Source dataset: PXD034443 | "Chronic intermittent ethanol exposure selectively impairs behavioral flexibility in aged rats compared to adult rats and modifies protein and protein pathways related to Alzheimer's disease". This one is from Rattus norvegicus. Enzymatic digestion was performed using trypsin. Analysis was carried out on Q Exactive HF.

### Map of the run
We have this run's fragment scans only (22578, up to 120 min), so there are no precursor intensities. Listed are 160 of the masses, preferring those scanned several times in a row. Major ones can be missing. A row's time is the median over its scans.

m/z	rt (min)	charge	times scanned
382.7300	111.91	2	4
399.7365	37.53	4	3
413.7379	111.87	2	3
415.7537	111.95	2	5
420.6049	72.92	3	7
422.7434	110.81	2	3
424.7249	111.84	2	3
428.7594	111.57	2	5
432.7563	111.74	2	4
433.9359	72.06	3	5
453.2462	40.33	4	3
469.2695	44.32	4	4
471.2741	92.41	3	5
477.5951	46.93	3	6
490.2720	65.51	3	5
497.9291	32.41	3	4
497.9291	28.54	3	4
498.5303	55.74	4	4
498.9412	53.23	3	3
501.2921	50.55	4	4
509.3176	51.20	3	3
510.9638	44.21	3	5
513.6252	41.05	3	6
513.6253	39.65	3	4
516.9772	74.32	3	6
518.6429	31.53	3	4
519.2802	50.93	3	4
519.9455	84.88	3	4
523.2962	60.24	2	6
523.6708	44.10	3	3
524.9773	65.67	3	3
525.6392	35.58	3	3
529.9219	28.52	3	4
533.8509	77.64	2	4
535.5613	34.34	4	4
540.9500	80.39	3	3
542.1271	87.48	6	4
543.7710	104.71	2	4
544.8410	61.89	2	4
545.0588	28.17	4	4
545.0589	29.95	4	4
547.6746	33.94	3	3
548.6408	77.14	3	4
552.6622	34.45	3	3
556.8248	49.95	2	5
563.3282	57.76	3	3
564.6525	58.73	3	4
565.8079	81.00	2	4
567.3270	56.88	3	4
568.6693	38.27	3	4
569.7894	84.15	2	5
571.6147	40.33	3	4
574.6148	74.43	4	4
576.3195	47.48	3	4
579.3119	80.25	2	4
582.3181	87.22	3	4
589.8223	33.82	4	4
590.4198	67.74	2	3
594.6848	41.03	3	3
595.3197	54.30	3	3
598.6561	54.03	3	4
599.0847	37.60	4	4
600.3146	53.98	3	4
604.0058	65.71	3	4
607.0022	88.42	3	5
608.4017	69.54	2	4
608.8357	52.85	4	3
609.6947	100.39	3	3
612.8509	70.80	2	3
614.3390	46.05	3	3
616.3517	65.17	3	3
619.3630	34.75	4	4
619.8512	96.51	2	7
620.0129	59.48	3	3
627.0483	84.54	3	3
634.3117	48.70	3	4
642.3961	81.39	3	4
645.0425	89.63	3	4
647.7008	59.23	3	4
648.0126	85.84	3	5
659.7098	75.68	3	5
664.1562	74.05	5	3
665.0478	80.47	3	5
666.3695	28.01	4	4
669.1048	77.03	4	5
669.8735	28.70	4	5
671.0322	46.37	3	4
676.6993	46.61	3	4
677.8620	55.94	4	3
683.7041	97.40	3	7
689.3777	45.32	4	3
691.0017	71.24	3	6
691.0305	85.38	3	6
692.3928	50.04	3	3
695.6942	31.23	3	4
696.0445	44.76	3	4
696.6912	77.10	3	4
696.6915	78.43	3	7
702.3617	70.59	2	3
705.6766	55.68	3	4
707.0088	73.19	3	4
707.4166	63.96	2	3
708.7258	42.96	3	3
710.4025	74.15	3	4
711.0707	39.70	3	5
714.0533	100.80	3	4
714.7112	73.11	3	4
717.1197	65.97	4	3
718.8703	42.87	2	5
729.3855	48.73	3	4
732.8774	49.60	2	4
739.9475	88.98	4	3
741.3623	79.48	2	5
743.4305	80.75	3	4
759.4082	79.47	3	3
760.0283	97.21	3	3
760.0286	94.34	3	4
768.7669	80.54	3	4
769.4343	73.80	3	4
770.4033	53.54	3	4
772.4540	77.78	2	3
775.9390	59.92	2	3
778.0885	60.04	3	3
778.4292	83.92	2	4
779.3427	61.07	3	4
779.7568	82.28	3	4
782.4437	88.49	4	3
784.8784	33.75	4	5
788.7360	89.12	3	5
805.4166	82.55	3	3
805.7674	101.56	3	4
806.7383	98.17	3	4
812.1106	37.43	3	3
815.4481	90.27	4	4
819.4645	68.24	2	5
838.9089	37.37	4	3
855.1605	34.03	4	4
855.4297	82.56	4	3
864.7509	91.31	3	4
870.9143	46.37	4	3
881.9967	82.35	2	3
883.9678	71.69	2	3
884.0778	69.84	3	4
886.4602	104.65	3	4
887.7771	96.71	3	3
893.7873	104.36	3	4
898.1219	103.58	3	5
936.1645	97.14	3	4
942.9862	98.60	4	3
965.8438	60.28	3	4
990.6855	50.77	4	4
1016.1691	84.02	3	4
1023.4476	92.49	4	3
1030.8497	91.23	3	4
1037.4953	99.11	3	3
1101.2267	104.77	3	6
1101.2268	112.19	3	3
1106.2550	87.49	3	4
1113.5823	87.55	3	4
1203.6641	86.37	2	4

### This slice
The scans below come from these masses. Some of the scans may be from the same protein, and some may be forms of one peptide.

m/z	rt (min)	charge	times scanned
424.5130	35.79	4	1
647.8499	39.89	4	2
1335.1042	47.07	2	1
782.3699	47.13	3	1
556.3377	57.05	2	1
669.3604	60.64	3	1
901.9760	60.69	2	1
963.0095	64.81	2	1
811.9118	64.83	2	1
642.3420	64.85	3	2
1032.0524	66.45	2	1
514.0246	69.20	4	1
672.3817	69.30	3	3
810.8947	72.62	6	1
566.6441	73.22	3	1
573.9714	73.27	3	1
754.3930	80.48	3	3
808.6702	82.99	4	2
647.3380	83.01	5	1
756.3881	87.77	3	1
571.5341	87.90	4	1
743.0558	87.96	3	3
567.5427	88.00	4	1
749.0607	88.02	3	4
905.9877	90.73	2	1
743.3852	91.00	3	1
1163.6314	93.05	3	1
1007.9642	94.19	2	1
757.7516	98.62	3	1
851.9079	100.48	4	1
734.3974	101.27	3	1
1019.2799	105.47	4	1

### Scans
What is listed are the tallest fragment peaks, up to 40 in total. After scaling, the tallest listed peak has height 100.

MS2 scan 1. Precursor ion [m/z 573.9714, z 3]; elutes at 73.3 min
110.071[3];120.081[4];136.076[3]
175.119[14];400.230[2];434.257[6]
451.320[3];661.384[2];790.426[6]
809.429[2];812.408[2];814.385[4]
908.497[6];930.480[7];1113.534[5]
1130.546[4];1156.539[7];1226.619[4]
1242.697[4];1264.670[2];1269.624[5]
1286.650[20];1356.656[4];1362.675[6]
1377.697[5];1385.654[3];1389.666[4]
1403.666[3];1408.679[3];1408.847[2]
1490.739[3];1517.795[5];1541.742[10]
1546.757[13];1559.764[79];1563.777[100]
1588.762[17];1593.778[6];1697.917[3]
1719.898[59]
Sequence: (tmtpro)-ELGGEVFYVGPAR, carrying a sodium ion in place of a proton (+21.982 Da) at an undetermined site, 0.90
Fragment annotation: 1719.898 [prec]; 1286.650 [y12]; 175.119 [y1]; 1156.539 [y11-NH3]; 908.497 [y8]; 434.257 [b1]; 1269.624 [y12-NH3]; 1377.697 [b10]; 120.081 [imm. F]; 136.076 [imm. Y]; 812.408 [b5]; 400.230 [y4]; 661.384 [b4]; 809.429 [y7]

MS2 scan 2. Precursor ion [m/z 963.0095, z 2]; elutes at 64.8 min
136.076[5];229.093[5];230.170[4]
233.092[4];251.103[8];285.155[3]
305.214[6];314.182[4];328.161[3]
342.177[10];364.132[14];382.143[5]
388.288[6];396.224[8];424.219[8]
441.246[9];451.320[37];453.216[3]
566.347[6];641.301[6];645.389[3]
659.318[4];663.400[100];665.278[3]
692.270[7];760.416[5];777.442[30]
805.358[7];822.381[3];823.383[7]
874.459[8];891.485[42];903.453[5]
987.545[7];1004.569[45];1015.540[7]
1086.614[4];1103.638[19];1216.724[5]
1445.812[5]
Sequence: YSMVGGNLVINNPDK(tmtpro), 0.99
Fragment annotation: 663.400 [y3]; 1004.569 [y6]; 891.485 [y5]; 451.320 [y1]; 777.442 [y4]; 1103.638 [y7]; 364.132 [b3-H2O]; 342.177 [int. INN]; 441.246 [int. VINN]; 874.459 [y5-NH3]; 251.103 [b2]; 692.270 [b7-NH3]; 805.358 [b8-NH3]; 987.545 [y6-NH3]; 305.214 [intact tag]; 566.347 [y2]; 136.076 [imm. Y]; 229.093 [int. NN]; 382.143 [b3]; 760.416 [y4-NH3]; 1216.724 [y8]; 1086.614 [y7-NH3]; 233.092 [b2-H2O]; 645.389 [y3-H2O]; 328.161 [int. VGGN]; 822.381 [b8]; 285.155 [int. GNL]

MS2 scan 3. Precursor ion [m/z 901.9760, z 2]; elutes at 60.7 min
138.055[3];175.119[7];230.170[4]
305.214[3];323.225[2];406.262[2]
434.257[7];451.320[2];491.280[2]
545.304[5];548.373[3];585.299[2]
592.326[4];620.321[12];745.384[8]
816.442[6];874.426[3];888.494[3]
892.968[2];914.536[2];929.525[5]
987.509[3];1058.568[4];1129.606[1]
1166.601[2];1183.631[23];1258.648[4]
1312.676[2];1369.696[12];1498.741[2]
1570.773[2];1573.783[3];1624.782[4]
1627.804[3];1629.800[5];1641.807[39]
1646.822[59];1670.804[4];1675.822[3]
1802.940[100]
Sequence: (tmtpro)-EGEPVIEAELQER, 0.99
Fragment annotation: 1802.940 [prec]; 1183.631 [y10]; 620.321 [b3]; 1369.696 [y12]; 745.384 [y6]; 175.119 [y1]; 434.257 [b1]; 816.442 [b5]; 929.525 [b6]; 545.304 [y4]; 1258.648 [b9]; 1058.568 [b7]; 987.509 [y8]; 305.214 [intact tag]; 874.426 [y7]; 892.968 [prec-H2O^2]; 491.280 [b2]; 406.262 [a1]; 1166.601 [y10-NH3]; 1312.676 [y11]; 1129.606 [b8]

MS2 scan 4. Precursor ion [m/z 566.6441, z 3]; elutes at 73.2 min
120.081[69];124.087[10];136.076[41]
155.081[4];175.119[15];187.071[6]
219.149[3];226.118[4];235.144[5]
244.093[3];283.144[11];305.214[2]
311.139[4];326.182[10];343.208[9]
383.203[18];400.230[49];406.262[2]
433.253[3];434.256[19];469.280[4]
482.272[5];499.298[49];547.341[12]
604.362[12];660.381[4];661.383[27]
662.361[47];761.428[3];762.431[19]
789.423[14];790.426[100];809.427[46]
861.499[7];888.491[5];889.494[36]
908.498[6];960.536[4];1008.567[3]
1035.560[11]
Relative to scan 1, the neutral mass is about 21.98 Da lighter. Recurring here: that scan's b1, b4, y1, y4, y7 and y8. Moved by the same mass: that scan's b5 to 790.426.
Sequence: (tmtpro)-ELGGEVFYVGPAR, 0.99
Fragment annotation: 790.426 [b5]; 120.081 [imm. F]; 400.230 [y4]; 499.298 [y5]; 662.361 [y6]; 809.427 [y7]; 136.076 [imm. Y]; 889.494 [b6]; 661.383 [b4]; 434.256 [b1]; 762.431 [a5]; 383.203 [y4-NH3]; 175.119 [y1]; 604.362 [b3]; 547.341 [b2]; 283.144 [int. FY-CO]; 326.182 [y3-NH3]; 343.208 [y3]; 861.499 [a6]; 908.498 [y8]; 187.071 [int. GE]; 482.272 [y5-NH3]; 155.081 [int. GP]; 311.139 [int. FY]; 226.118 [int. GPA]; 244.093 [int. GGE]; 305.214 [intact tag]; 406.262 [a1]

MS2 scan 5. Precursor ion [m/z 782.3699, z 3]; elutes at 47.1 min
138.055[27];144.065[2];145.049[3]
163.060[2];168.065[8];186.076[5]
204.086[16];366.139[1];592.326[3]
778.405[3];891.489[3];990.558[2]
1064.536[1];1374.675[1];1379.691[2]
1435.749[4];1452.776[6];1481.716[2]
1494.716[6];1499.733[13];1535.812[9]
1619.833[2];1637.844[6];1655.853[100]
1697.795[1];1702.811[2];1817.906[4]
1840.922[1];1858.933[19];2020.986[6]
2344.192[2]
Sequence: (tmtpro)-GTEWLVN(HexNAc2Hex3)SSR, 0.90
Fragment annotation: 1655.853 [Y1]; 138.055 [HexNAc fragment oxonium]; 1858.933 [Y2]; 204.086 [HexNAc oxonium]; 168.065 [HexNAc-2H2O oxonium]; 1452.776 [Y0]; 2020.986 [Y3]; 186.076 [HexNAc-H2O oxonium]; 778.405 [b4]; 891.489 [b5]; 592.326 [b3]; 144.065 [HexNAc fragment oxonium]; 990.558 [b6]; 366.139 [HexHexNAc oxonium]

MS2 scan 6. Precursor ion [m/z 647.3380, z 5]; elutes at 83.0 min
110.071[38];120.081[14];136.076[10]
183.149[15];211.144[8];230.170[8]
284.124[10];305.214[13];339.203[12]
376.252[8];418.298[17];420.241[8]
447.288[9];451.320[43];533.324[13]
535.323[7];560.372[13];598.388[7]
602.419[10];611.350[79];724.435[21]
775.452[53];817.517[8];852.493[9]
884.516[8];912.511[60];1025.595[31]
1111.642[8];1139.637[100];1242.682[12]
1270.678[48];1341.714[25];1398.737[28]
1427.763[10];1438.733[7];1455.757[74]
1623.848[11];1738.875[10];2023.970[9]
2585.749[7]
Sequence: (tmtpro)-DIIEHLNMAGGPADTSDPLQQIC(cam)K(tmtpro) selected as M+1, 0.98
Fragment annotation: 1139.637 [b7]; 611.350 [y2]; 1455.757 [b11]; 912.511 [b5]; 775.452 [b4]; 1270.678 [b8]; 451.320 [y1]; 110.071 [imm. H]; 1025.595 [b6]; 1398.737 [b10]; 1341.714 [b9]; 724.435 [y3]; 183.149 [int. PL-CO]; 533.324 [b2]; 305.214 [intact tag]; 339.203 [int. PLQ]; 1242.682 [a8]; 1623.848 [b13]; 284.124 [int. PAD]; 1427.763 [a11]; 1738.875 [b14]; 2023.970 [b17-H2O]; 852.493 [y4]; 420.241 [b1]; 1111.642 [a7]; 884.516 [a5]; 211.144 [int. PL]; 1438.733 [b11-NH3]

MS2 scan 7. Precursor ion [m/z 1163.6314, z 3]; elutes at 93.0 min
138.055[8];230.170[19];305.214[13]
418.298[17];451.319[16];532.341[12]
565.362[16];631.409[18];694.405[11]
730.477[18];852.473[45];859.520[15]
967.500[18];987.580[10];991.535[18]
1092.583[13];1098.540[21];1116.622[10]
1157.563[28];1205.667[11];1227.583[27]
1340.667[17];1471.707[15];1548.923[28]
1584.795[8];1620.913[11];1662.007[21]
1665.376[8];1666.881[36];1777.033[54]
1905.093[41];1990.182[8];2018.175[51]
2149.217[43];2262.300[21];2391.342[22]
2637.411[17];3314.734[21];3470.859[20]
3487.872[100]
Sequence: (tmtpro)-LNVVEQEK(tmtpro)IDQLMIEMDGTENK(tmtpro), 0.99
Fragment annotation: 1777.033 [b10]; 2018.175 [b12]; 852.473 [y5]; 2149.217 [b13]; 1905.093 [b11]; 1548.923 [b8]; 1227.583 [y8]; 2391.342 [b15]; 1098.540 [y7]; 2262.300 [b14]; 1662.007 [b9]; 967.500 [y6]; 730.477 [b4]; 631.409 [b3]; 418.298 [b1]; 2637.411 [b17]; 1340.667 [y9]; 565.362 [y2]; 451.319 [y1]; 859.520 [b5]; 1471.707 [y10]; 305.214 [intact tag]; 532.341 [b2]; 694.405 [y3]; 1116.622 [b7]; 987.580 [b6]; 1584.795 [y11]; 1990.182 [a12]

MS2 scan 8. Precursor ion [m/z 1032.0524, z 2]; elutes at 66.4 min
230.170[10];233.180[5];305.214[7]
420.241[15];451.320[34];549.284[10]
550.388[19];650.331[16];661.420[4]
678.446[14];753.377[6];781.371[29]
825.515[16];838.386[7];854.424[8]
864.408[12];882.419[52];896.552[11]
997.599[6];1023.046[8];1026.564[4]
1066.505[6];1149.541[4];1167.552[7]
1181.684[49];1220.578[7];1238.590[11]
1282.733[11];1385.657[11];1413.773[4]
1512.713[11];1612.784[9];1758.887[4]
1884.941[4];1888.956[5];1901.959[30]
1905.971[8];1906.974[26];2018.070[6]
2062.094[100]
Sequence: (tmtpro)-DETMTPSTAFQVK(tmtpro), 0.99
Fragment annotation: 882.419 [b5]; 1181.684 [y8]; 451.320 [y1]; 781.371 [b4]; 550.388 [y2]; 825.515 [y4]; 650.331 [b3]; 420.241 [b1]; 678.446 [y3]; 864.408 [b5-H2O]; 1282.733 [y9]; 1238.590 [b9]; 896.552 [y5]; 1385.657 [b10]; 549.284 [b2]; 1612.784 [b12]; 1023.046 [prec-H2O^2]; 854.424 [a5]; 1220.578 [b9-H2O]; 1167.552 [b8]; 305.214 [intact tag]; 997.599 [y6]; 753.377 [a4]; 1066.505 [b7]; 1149.541 [b8-H2O]; 1413.773 [y10]; 661.420 [y3-NH3]

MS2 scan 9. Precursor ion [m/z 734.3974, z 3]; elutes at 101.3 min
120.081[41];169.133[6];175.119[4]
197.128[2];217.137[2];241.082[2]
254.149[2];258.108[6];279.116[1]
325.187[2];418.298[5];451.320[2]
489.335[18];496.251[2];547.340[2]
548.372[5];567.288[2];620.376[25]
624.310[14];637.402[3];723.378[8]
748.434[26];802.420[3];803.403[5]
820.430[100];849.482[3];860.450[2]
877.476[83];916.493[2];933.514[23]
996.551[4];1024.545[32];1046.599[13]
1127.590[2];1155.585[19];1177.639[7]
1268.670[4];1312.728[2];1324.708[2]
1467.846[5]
Sequence: (tmtpro)-LAMQEFMILPVGASSFR, 0.99
Fragment annotation: 820.430 [y8]; 877.476 [b5]; 120.081 [imm. F]; 1024.545 [b6]; 748.434 [b4]; 620.376 [b3]; 933.514 [y9]; 1155.585 [b7]; 489.335 [b2]; 624.310 [y6]; 1046.599 [y10]; 723.378 [y7]; 1177.639 [y11]; 258.108 [int. QE]; 169.133 [int. PV-CO]; 803.403 [y8-NH3]; 418.298 [b1]; 996.551 [a6]; 175.119 [y1]; 1268.670 [b8]; 849.482 [a5]; 802.420 [y8-H2O]; 1324.708 [y12]; 197.128 [int. PV]; 254.149 [int. PVG]; 1127.590 [a7]; 567.288 [y5]; 860.450 [b5-NH3]; 916.493 [y9-NH3]; 325.187 [int. PVGA]; 496.251 [y4]; 279.116 [int. FM]

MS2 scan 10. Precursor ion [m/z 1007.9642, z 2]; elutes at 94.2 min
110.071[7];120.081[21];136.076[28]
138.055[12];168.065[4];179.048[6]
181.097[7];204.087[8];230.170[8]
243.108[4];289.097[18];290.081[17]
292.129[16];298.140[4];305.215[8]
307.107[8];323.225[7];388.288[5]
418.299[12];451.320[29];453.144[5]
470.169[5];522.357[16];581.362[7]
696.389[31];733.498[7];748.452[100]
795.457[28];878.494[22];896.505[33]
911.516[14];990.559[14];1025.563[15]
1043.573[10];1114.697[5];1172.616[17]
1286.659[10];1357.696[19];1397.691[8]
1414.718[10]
Sequence: (tmtpro)-LYDVTFENAGMYQC(cam), 0.99
Fragment annotation: 896.505 [b5]; 696.389 [b3]; 136.076 [imm. Y]; 795.457 [b4]; 878.494 [b5-H2O]; 120.081 [imm. F]; 1357.696 [b9]; 289.097 [y2-H2O]; 290.081 [y2-NH3]; 1172.616 [b7]; 292.129 [int. YQ]; 1025.563 [b6-H2O]; 418.299 [b1]; 1043.573 [b6]; 1286.659 [b8]; 1414.718 [b10]; 1397.691 [b10-NH3]; 307.107 [y2]; 305.215 [intact tag]; 581.362 [b2]; 179.048 [y1]; 453.144 [y3-NH3]; 470.169 [y3]; 243.108 [int. NAG]

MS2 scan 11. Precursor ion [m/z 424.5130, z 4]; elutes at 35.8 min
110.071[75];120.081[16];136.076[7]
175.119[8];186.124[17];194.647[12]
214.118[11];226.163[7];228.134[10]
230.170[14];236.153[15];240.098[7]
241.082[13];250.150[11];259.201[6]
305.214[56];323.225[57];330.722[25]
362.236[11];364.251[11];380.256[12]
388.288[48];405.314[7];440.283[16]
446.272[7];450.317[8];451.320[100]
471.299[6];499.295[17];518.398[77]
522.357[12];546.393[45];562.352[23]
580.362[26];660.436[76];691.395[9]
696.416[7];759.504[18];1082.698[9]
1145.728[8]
Sequence: K(tmtpro)LNVVEQEK(tmtpro), 0.85
Fragment annotation: 451.320 [y1]; 518.398 [a2]; 660.436 [b3]; 305.214 [intact tag]; 546.393 [b2]; 580.362 [y2]; 330.722 [b3^2]; 562.352 [y2-H2O]; 759.504 [b4]; 186.124 [int. NV-CO]; 380.256 [b4^2]; 214.118 [int. NV]; 228.134 [int. LN]; 691.395 [y3-NH3]; 405.314 [a1]; 226.163 [y1^2]

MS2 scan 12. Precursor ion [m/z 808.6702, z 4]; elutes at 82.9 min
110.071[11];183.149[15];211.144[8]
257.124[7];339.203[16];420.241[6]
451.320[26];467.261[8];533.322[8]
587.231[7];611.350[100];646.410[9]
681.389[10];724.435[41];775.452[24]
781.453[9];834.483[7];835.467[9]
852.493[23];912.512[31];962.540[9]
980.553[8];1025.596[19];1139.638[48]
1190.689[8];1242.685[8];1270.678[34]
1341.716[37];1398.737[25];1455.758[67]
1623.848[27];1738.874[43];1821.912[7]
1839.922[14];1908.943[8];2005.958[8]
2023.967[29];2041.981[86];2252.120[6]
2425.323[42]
Sequence: (tmtpro)-DIIEHLNMAGGPADTSDPLQQIC(cam)K(tmtpro), 0.99
Fragment annotation: 611.350 [y2]; 2041.981 [b17]; 1455.758 [b11]; 1139.638 [b7]; 1738.874 [b14]; 724.435 [y3]; 1341.716 [b9]; 1270.678 [b8]; 912.512 [b5]; 2023.967 [b17-H2O]; 1623.848 [b13]; 451.320 [y1]; 1398.737 [b10]; 775.452 [b4]; 852.493 [y4]; 1025.596 [b6]; 339.203 [int. PLQ]; 183.149 [int. PL-CO]; 1839.922 [b15]; 110.071 [imm. H]; 835.467 [y4-NH3]; 646.410 [b3]; 211.144 [int. PL]; 1908.943 [b16-H2O]; 1242.685 [a8]; 980.553 [y5]; 467.261 [int. PLQQ]; 533.322 [b2]; 1190.689 [y7]; 1821.912 [b15-H2O]; 834.483 [y4-H2O]; 587.231 [int. PADTSD]; 257.124 [int. QQ]; 2252.120 [b19]; 420.241 [b1]

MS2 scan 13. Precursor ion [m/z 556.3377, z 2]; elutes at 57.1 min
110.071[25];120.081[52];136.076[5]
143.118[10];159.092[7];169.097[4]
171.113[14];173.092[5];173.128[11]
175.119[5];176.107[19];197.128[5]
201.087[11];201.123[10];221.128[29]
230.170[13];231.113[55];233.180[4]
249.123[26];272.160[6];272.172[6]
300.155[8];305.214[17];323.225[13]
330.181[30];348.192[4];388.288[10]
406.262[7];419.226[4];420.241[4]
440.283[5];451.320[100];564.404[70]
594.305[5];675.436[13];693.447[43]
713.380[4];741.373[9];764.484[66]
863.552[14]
Sequence: FTVAELK(tmtpro), 0.98
Fragment annotation: 451.320 [y1]; 564.404 [y2]; 764.484 [y4]; 231.113 [b2-H2O]; 120.081 [imm. F]; 693.447 [y3]; 330.181 [b3-H2O]; 221.128 [a2]; 249.123 [b2]; 305.214 [intact tag]; 863.552 [y5]; 171.113 [int. VA]; 675.436 [y3-H2O]; 201.087 [int. AE]; 173.128 [int. TV-CO]; 143.118 [int. VA-CO]; 201.123 [int. TV]; 300.155 [int. VAE]; 272.160 [int. TVA]; 173.092 [int. AE-CO]; 348.192 [b3]; 419.226 [b4]

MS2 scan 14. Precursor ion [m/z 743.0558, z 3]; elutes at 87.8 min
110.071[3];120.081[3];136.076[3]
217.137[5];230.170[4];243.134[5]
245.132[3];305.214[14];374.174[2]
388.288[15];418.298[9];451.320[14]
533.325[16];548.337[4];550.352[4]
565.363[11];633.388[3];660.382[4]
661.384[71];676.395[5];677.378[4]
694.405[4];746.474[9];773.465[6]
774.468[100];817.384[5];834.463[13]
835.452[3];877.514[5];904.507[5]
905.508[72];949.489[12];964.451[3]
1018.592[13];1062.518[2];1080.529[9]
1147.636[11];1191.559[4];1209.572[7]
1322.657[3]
Compared with scan 7, the neutral mass is about 1261.73 Da lighter. The peaks in common include scan 7's b1, y1, y2 and y3.
Sequence: (tmtpro)-IDQLMIEMDGT(-h2o)ENK(tmtpro), 0.85
Fragment annotation: 774.468 [b4]; 905.508 [b5]; 661.384 [b3]; 533.325 [b2]; 305.214 [intact tag]; 451.320 [y1]; 834.463 [y5]; 1018.592 [b6]; 949.489 [y6]; 565.363 [y2]; 1147.636 [b7]; 746.474 [a4]; 1080.529 [y7]; 418.298 [b1]; 1209.572 [y8]; 877.514 [a5]; 217.137 [int. LM-CO]; 243.134 [int. IE]; 676.395 [y3-H2O]; 1191.559 [y8-H2O]; 677.378 [y3-NH3]; 548.337 [y2-NH3]; 694.405 [y3]; 633.388 [a3]; 245.132 [int. LM]; 1322.657 [y9]; 374.174 [int. MIE]; 1062.518 [y7-H2O]

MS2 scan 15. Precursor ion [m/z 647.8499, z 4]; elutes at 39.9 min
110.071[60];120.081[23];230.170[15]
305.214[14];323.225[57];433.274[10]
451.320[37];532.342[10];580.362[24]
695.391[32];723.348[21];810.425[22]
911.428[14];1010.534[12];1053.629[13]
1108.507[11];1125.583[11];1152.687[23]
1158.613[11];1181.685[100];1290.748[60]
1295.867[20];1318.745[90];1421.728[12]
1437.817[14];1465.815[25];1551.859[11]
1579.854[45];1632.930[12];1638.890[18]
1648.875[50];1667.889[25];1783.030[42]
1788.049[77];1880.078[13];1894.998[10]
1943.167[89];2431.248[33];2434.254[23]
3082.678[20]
Sequence: no confident match

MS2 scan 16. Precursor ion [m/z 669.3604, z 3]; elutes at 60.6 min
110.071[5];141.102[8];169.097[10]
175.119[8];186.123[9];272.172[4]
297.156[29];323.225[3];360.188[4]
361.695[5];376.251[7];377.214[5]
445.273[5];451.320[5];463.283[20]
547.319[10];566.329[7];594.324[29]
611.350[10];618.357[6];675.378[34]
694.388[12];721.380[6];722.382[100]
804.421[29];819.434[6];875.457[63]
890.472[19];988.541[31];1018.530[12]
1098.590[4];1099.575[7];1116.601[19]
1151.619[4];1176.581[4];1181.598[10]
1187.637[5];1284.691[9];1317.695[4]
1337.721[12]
Sequence: (tmtpro)-ASMQPAQIAEGAGITTR, 0.99
Fragment annotation: 722.382 [b4]; 875.457 [y9]; 675.378 [y7]; 988.541 [y10]; 297.156 [int. QPA]; 594.324 [b3]; 804.421 [y8]; 463.283 [b2]; 1116.601 [y11]; 890.472 [b6]; 694.388 [a4]; 1018.530 [b7]; 547.319 [y5]; 169.097 [int. PA]; 1284.691 [y13]; 141.102 [int. PA-CO]; 175.119 [y1]; 376.251 [b1]; 1099.575 [y11-NH3]; 566.329 [a3]; 819.434 [b5]; 618.357 [y6]; 445.273 [b2-H2O]; 1187.637 [y12]; 377.214 [y3]; 1098.590 [y11-H2O]; 360.188 [y3-NH3]

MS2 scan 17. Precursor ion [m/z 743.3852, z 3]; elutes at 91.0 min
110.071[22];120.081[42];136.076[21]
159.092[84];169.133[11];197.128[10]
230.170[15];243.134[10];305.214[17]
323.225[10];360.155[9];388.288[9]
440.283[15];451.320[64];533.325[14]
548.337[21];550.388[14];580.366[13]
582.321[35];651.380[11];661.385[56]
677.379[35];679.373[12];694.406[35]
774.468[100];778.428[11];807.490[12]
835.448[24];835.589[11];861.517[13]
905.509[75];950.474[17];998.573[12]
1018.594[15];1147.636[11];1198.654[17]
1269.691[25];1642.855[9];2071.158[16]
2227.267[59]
Compared with scan 14, the neutral mass is about 0.99 Da heavier. Recurring here: scan 14's b2, b3, b4, b5, b6, b7 and y1. Shifted by that mass: that scan's y5 to 835.448, y6 to 950.474.
Sequence: (tmtpro)-IDQLMIEMDGTEN(-nh3)K(tmtpro), 0.75
Fragment annotation: 774.468 [b4]; 905.509 [b5]; 451.320 [y1]; 661.385 [b3]; 677.379 [y3]; 835.448 [y5]; 548.337 [y2]; 305.214 [intact tag]; 950.474 [y6]; 1018.594 [b6]; 533.325 [b2]; 1147.636 [b7]; 778.428 [y4]; 243.134 [int. IE]

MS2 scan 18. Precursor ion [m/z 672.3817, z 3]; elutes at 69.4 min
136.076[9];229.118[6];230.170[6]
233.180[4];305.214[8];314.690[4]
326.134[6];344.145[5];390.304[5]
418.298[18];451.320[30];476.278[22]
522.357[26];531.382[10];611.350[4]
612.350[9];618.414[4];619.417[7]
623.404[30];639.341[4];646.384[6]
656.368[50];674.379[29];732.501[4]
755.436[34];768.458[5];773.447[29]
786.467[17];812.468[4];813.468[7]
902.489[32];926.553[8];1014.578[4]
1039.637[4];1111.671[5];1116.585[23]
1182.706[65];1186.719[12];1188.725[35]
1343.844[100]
Sequence: (tmtpro)-GNPTVEVDLYTAK(tmtpro), 0.99
Fragment annotation: 656.368 [b4-H2O]; 755.436 [b5-H2O]; 902.489 [b6]; 451.320 [y1]; 623.404 [y3]; 674.379 [b4]; 773.447 [b5]; 522.357 [y2]; 1116.585 [b8]; 476.278 [b2]; 786.467 [y4]; 136.076 [imm. Y]; 305.214 [intact tag]; 229.118 [int. VE]; 646.384 [a4]; 326.134 [int. EVD-H2O]; 344.145 [int. EVD]; 768.458 [y4-H2O]; 1014.578 [y6]

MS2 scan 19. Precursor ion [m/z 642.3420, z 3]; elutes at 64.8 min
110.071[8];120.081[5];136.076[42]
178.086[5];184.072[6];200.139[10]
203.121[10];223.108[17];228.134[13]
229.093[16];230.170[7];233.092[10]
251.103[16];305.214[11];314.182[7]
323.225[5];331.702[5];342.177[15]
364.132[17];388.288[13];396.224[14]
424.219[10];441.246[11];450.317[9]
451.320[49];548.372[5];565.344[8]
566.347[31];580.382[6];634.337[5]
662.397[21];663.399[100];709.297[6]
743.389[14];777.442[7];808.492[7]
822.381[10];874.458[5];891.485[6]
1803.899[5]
The same neutral mass as scan 2, at another charge and at about the same time. Recurring here: scan 2's b2, b8, y1, y2, y3, y4 and y5.
Sequence: YSMVGGNLVINNPDK(tmtpro), 0.99
Fragment annotation: 663.399 [y3]; 451.320 [y1]; 136.076 [imm. Y]; 566.347 [y2]; 364.132 [b3-H2O]; 223.108 [a2]; 251.103 [b2]; 229.093 [int. NN]; 342.177 [int. INN]; 228.134 [int. NL]; 305.214 [intact tag]; 441.246 [int. VINN]; 233.092 [b2-H2O]; 200.139 [int. NL-CO]; 822.381 [b8]; 777.442 [y4]; 891.485 [y5]; 709.297 [b7]; 874.458 [y5-NH3]

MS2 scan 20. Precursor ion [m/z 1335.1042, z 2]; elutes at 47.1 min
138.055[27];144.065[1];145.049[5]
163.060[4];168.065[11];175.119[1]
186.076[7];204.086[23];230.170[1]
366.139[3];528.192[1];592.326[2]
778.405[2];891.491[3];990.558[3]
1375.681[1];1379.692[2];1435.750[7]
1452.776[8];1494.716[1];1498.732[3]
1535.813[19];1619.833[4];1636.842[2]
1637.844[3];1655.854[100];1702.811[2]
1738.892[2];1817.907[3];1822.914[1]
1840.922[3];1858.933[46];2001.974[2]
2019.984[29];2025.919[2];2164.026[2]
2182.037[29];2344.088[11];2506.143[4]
Sequence: (tmtpro)-GTEWLVN(HexNAc2Hex5)SSR, 0.90
Fragment annotation: 1655.854 [Y1]; 1858.933 [Y2]; 138.055 [HexNAc fragment oxonium]; 204.086 [HexNAc oxonium]; 168.065 [HexNAc-2H2O oxonium]; 1452.776 [Y0]; 186.076 [HexNAc-H2O oxonium]; 990.558 [b6]; 366.139 [HexHexNAc oxonium]; 891.491 [b5]; 778.405 [b4]; 592.326 [b3]; 528.192 [Hex2HexNAc oxonium]; 144.065 [HexNAc fragment oxonium]; 175.119 [y1]

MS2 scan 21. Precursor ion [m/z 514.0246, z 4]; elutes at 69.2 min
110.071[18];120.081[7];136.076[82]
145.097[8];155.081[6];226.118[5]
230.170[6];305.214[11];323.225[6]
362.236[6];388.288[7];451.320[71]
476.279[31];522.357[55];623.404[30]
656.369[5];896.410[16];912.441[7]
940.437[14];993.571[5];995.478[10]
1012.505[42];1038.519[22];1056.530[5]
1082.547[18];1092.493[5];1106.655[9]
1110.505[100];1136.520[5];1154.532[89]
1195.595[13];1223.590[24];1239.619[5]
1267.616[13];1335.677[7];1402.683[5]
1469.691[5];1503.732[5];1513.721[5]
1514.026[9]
Against scan 18, this peptide measures about 37.95 Da heavier. The peaks in common include scan 18's b2, y1, y2 and y3. Shifted by that mass: scan 18's b6 to 940.437, b8 to 1154.532.
Sequence: (tmtpro)-GNPTVEVDLYTAK(tmtpro) with a calcium ion in place of two protons (+37.947 Da) (unlocalised), 0.90
Fragment annotation: 1154.532 [b8]; 136.076 [imm. Y]; 451.320 [y1]; 522.357 [y2]; 476.279 [b2]; 623.404 [y3]; 940.437 [b6]; 1267.616 [b9]; 305.214 [intact tag]; 912.441 [a6]; 362.236 [b1]; 1136.520 [b8-H2O]; 1513.721 [b11-H2O]; 656.369 [b4-H2O]; 1239.619 [a9]

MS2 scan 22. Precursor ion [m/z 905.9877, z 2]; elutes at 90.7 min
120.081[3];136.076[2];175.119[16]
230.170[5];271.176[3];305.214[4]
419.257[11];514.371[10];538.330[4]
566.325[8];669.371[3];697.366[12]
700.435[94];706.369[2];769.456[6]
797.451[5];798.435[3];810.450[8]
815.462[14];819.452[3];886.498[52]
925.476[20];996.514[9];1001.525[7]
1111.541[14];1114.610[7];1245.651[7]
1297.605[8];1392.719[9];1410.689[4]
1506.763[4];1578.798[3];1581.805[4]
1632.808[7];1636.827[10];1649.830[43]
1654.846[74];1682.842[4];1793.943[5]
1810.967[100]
Sequence: (tmtpro)-NFMLDAN(deam)GELLIR, 0.99
Fragment annotation: 1810.967 [prec]; 700.435 [y6]; 886.498 [y8]; 925.476 [b5]; 175.119 [y1]; 815.462 [y7]; 1111.541 [b7]; 697.366 [b3]; 419.257 [b1]; 514.371 [y4]; 996.514 [b6]; 1392.719 [y12]; 566.325 [b2]; 810.450 [b4]; 1297.605 [b9]; 1001.525 [y9]; 1114.610 [y10]; 1245.651 [y11]; 797.451 [y7-H2O]; 538.330 [a2]; 1410.689 [b10]; 305.214 [intact tag]; 798.435 [y7-NH3]; 120.081 [imm. F]; 271.176 [y2-NH3]; 669.371 [a3]

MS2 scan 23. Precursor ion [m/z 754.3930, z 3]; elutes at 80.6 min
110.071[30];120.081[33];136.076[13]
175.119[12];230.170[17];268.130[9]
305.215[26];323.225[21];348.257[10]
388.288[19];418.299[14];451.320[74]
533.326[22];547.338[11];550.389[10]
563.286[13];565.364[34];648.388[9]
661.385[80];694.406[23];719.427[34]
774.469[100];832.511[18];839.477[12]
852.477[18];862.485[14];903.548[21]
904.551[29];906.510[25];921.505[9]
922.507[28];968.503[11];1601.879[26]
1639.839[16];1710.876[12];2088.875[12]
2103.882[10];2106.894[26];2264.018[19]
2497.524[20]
Against scan 14, the neutral mass is about 34.01 Da heavier. Recurring here: that scan's b1, b2, b3, b4, y1, y2 and y3.
Sequence: (tmtpro)-IDQLM(ox)IEMDGTENK(tmtpro), 0.98
Fragment annotation: 774.469 [b4]; 661.385 [b3]; 451.320 [y1]; 565.364 [y2]; 305.215 [intact tag]; 694.406 [y3]; 533.326 [b2]; 852.477 [y5]; 418.299 [b1]; 921.505 [b5]

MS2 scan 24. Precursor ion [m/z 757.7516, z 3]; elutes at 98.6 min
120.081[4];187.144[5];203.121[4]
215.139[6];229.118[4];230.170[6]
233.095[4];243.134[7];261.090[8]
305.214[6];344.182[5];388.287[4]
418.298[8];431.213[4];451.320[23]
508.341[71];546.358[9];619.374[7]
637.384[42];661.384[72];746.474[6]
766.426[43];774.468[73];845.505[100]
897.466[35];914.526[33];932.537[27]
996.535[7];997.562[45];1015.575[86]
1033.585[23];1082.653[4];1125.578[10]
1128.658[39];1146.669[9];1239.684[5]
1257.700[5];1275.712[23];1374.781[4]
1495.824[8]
Sequence: (tmtpro)-LQDLASTIEVMEEGK(tmtpro), 0.99
Fragment annotation: 845.505 [b5]; 1015.575 [b7-H2O]; 774.468 [b4]; 661.384 [b3]; 508.341 [y2]; 766.426 [y4]; 637.384 [y3]; 1128.658 [b8-H2O]; 897.466 [y5]; 914.526 [b6-H2O]; 932.537 [b6]; 1033.585 [b7]; 1275.712 [b9]; 451.320 [y1]; 1125.578 [y7]; 546.358 [b2]; 1146.669 [b8]; 418.298 [b1]; 261.090 [int. ME]; 243.134 [int. IE]; 996.535 [y6]; 619.374 [y3-H2O]; 746.474 [a4]; 215.139 [int. TI]; 305.214 [intact tag]; 187.144 [int. TI-CO]; 344.182 [int. TIE]; 1257.700 [b9-H2O]; 1374.781 [b10]; 229.118 [int. DL]; 431.213 [int. STIE]; 233.095 [int. ME-CO]

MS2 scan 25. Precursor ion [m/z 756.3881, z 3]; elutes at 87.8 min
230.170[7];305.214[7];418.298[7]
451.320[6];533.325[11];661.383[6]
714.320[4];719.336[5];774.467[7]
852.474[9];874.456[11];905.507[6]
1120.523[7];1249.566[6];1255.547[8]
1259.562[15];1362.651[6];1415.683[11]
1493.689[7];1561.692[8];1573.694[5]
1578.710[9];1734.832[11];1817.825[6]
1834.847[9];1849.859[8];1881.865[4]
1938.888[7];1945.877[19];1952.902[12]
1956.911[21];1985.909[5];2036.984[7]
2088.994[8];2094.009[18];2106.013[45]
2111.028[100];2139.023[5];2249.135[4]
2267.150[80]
Compared with scan 23, the neutral mass is about 5.99 Da heavier. Recurring here: scan 23's b1, b2, b3, b4, y1 and y5.
Sequence: (tmtpro)-IDQLMIEMDGTENK(tmtpro) + a sodium ion in place of a proton (+21.982 Da) (site open), 0.90
Fragment annotation: 2267.150 [prec]; 533.325 [b2]; 1415.683 [b9]; 1734.832 [y12]; 852.474 [y5]; 1849.859 [y13]; 1120.523 [y7]; 305.214 [intact tag]; 1493.689 [y10]; 418.298 [b1]; 774.467 [b4]; 661.383 [b3]; 451.320 [y1]; 1249.566 [y8]; 1362.651 [y9]; 905.507 [b5]

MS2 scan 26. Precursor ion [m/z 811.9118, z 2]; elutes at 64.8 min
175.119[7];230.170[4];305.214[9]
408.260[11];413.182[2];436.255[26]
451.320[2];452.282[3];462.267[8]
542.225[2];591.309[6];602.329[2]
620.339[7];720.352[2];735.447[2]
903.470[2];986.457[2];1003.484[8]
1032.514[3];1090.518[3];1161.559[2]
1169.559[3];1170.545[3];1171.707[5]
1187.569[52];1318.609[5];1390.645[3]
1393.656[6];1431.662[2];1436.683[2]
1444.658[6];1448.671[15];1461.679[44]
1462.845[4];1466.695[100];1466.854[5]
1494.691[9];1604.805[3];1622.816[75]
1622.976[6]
Sequence: (tmtpro)-MPSPWEESSIR, 0.99
Fragment annotation: 1622.816 [prec]; 1187.569 [y10]; 436.255 [b1]; 408.260 [a1]; 305.214 [intact tag]; 1003.484 [y8]; 462.267 [y4]; 175.119 [y1]; 620.339 [b3]; 591.309 [y5]; 1170.545 [y10-NH3]; 1032.514 [b6]; 1169.559 [y10-H2O]; 1090.518 [y9]; 903.470 [b5]; 986.457 [y8-NH3]; 542.225 [int. PWEE]; 413.182 [int. PWE]; 720.352 [y6]; 602.329 [b3-H2O]; 1161.559 [b7]

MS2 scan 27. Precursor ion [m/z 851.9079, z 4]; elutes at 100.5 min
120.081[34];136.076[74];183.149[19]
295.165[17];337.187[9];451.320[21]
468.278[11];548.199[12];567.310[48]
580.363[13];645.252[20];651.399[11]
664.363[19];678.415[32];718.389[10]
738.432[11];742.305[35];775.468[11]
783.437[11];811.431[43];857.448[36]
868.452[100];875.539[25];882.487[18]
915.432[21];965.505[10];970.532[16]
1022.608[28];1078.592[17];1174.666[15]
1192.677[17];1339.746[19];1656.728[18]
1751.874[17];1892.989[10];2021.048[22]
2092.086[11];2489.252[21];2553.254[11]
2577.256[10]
Sequence: (tmtpro)-FDPFGPIGTSPSGPNPDHLPPPGYDDMYL, 0.90
Fragment annotation: 868.452 [b5]; 136.076 [imm. Y]; 567.310 [b2]; 811.431 [b4]; 120.081 [imm. F]; 645.252 [int. PPGYDD]; 664.363 [b3]; 295.165 [y2]; 1078.592 [b7]; 548.199 [int. PGYDD]; 783.437 [a4]; 965.505 [b6]
Probable second peptide in the scan: (tmtpro)-YPLPVFSTFVLTGSSAEK(tmtpro), 3+, precursor 851.15. Ions: 451.320 [y1]; 580.363 [y2]; 651.399 [y3]; 678.415 [b3]; 738.432 [y4]; 775.468 [b4]; 882.487 [y6]

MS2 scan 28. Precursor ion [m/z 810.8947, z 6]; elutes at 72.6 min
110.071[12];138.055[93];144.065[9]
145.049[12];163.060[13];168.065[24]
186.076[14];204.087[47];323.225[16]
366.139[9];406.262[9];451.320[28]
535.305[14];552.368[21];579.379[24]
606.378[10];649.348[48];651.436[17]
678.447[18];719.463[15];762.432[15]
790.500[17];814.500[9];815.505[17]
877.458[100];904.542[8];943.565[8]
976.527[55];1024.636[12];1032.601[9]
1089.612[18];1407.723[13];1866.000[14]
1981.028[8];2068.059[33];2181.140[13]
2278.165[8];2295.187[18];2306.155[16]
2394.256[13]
Sequence: no peptide assigned

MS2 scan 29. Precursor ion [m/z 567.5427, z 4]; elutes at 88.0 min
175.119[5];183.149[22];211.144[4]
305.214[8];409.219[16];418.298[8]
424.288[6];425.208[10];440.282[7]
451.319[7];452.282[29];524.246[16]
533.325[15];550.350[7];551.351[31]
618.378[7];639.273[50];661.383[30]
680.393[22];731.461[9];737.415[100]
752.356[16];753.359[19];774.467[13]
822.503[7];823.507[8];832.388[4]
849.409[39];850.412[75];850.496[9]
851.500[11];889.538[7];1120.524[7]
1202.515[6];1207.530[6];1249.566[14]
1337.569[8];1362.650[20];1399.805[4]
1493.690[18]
Same neutral mass as scan 25, in a different charge state and at about the same time. A modification may sit on another residue here, which would move the fragments between the two sites. Shared peaks include scan 25's b2, b3, b4, y1, y7, y8, y9 and y10.
Sequence: (tmtpro)-IDQLMIEMDGTENK(tmtpro) and a sodium ion in place of a proton (+21.982 Da), position not fixed by the fragments, 0.90
Fragment annotation: 661.383 [b3]; 1362.650 [y9]; 1493.690 [y10]; 409.219 [y4^2]; 533.325 [b2]; 1249.566 [y8]; 774.467 [b4]; 305.214 [intact tag]; 418.298 [b1]; 451.319 [y1]; 1120.524 [y7]

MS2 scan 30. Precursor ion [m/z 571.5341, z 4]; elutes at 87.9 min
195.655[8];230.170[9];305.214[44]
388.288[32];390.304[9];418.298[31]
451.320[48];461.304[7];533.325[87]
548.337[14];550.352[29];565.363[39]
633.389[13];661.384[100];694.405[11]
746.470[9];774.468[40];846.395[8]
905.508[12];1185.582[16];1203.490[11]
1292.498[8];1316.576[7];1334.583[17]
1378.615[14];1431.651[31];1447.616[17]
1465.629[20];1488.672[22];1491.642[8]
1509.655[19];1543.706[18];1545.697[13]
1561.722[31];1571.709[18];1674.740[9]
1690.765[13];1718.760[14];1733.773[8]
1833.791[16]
Against scan 25, this peptide measures about 15.96 Da heavier. Recurring here: scan 25's b1, b2, b3, b4, b5 and y1. Shifted by that mass: that scan's b9 to 1431.651, y9 to 1378.615, y10 to 1509.655.
Sequence: (tmtpro)-IDQLMIEMDGTENK(tmtpro) + a calcium ion in place of two protons (+37.947 Da) (site open), 0.90
Fragment annotation: 661.384 [b3]; 533.325 [b2]; 451.320 [y1]; 305.214 [intact tag]; 774.468 [b4]; 565.363 [y2]; 1431.651 [b9]; 418.298 [b1]; 1488.672 [b10]; 1509.655 [y10]; 1571.709 [b11-H2O]; 1185.582 [b7]; 1718.760 [b12]; 1378.615 [y9]; 548.337 [y2-NH3]; 1690.765 [a12]; 633.389 [a3]; 905.508 [b5]; 694.405 [y3]; 390.304 [a1]; 746.470 [a4]; 1491.642 [y10-H2O]; 1733.773 [y12-NH3]

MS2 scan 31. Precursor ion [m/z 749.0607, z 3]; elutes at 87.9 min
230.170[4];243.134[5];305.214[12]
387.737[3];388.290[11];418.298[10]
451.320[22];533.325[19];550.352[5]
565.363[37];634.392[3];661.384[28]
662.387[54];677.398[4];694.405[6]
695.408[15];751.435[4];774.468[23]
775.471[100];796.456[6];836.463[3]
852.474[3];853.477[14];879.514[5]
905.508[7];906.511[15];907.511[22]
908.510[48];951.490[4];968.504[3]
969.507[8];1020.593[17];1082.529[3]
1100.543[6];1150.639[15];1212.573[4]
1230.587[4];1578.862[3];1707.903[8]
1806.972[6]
Relative to scan 23, the neutral mass is about 16.00 Da lighter. The peaks in common include that scan's b1, b2, b3, b4, y1, y2, y3 and y5. Moved by the same mass: scan 23's b5 to 905.508.
Sequence: (tmtpro)-IDQLMIEMDGTENK(tmtpro), 0.99
Fragment annotation: 565.363 [y2]; 661.384 [b3]; 774.468 [b4]; 451.320 [y1]; 533.325 [b2]; 305.214 [intact tag]; 418.298 [b1]; 905.508 [b5]; 694.405 [y3]; 852.474 [y5]

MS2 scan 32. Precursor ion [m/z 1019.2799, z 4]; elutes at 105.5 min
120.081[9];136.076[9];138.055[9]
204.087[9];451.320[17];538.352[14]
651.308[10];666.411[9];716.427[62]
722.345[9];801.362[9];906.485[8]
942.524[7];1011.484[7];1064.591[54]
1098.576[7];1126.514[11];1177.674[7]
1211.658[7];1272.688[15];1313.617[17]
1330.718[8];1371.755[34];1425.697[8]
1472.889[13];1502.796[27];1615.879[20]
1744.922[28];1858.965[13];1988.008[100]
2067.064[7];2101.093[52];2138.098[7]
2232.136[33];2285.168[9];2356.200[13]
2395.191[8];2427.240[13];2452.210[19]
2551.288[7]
Sequence: not identified

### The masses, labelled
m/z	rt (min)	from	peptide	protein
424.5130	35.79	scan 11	K(tmtpro)LNVVEQEK(tmtpro)	Eno1
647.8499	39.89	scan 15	no label	-
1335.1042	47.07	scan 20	(tmtpro)-GTEWLVN(HexNAc2Hex5)SSR	Cntn1
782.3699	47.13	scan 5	(tmtpro)-GTEWLVN(HexNAc2Hex3)SSR	Cntn1
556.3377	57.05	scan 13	FTVAELK(tmtpro)	Sf3b2
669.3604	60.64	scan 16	(tmtpro)-ASMQPAQIAEGAGITTR	Numa1
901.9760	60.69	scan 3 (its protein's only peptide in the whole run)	(tmtpro)-EGEPVIEAELQER	Fgd4 (rests on one peptide)
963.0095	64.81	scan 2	YSMVGGNLVINNPDK(tmtpro)	Cntn1
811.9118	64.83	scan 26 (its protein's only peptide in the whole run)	(tmtpro)-MPSPWEESSIR	Palmd (rests on one peptide)
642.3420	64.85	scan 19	YSMVGGNLVINNPDK(tmtpro)	Cntn1
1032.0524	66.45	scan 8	(tmtpro)-DETMTPSTAFQVK(tmtpro)	Cntn1
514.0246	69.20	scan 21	(tmtpro)-GNPTVEVDLYTAK(tmtpro) with a calcium ion in place of two protons (+37.947 Da) (unlocalised)	Eno1
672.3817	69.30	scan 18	(tmtpro)-GNPTVEVDLYTAK(tmtpro)	Eno1
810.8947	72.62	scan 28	no label	-
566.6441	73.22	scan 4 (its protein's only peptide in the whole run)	(tmtpro)-ELGGEVFYVGPAR	Ncan (rests on one peptide)
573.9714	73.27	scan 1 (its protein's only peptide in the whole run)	(tmtpro)-ELGGEVFYVGPAR + a sodium ion in place of a proton (+21.982 Da) (site open)	Ncan (rests on one peptide)
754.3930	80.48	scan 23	(tmtpro)-IDQLM(ox)IEMDGTENK(tmtpro)	Eno1
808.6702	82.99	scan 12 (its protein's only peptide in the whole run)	(tmtpro)-DIIEHLNMAGGPADTSDPLQQIC(cam)K(tmtpro)	Nup62 (rests on one peptide)
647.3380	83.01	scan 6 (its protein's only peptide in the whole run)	(tmtpro)-DIIEHLNMAGGPADTSDPLQQIC(cam)K(tmtpro) selected as M+1	Nup62 (rests on one peptide)
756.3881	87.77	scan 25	(tmtpro)-IDQLMIEMDGTENK(tmtpro) + a sodium ion in place of a proton (+21.982 Da) (site open)	Eno1
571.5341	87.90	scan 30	(tmtpro)-IDQLMIEMDGTENK(tmtpro), carrying a calcium ion in place of two protons (+37.947 Da) at an undetermined site	Eno1
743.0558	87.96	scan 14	(tmtpro)-IDQLMIEMDGT(-h2o)ENK(tmtpro)	Eno1
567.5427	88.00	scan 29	(tmtpro)-IDQLMIEMDGTENK(tmtpro) and a sodium ion in place of a proton (+21.982 Da), position not fixed by the fragments	Eno1
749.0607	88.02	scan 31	(tmtpro)-IDQLMIEMDGTENK(tmtpro)	Eno1
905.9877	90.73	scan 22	(tmtpro)-NFMLDAN(deam)GELLIR	Cntn1
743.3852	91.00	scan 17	(tmtpro)-IDQLMIEMDGTEN(-nh3)K(tmtpro) (uncertain)	Eno1, if the peptide is right
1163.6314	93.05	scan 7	(tmtpro)-LNVVEQEK(tmtpro)IDQLMIEMDGTENK(tmtpro)	Eno1
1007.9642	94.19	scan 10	(tmtpro)-LYDVTFENAGMYQC(cam)	Cntn1
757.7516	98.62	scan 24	(tmtpro)-LQDLASTIEVMEEGK(tmtpro)	Myh11
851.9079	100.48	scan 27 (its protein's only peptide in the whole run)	(tmtpro)-FDPFGPIGTSPSGPNPDHLPPPGYDDMYL	Psmf1 (rests on one peptide)
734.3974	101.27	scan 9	(tmtpro)-LAMQEFMILPVGASSFR	Eno1
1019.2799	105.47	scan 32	no label	-

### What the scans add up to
- Scans 2, 5, 8, 10, 19, 20 and 22: 5 peptides of Contactin-1 (Cntn1, Q63198). These scans cover residues 91-105, 378-391, 451-460, 561-573 and 773-785 of its 1021 residues.
- Scans 7, 9, 11, 14, 18, 21, 23, 25, 29, 30 and 31: 5 peptides of Alpha-enolase (Eno1, P04764). These scans cover residues 16-28, 81-103 and 163-179 of its 434 residues. Scan 17 may belong here too.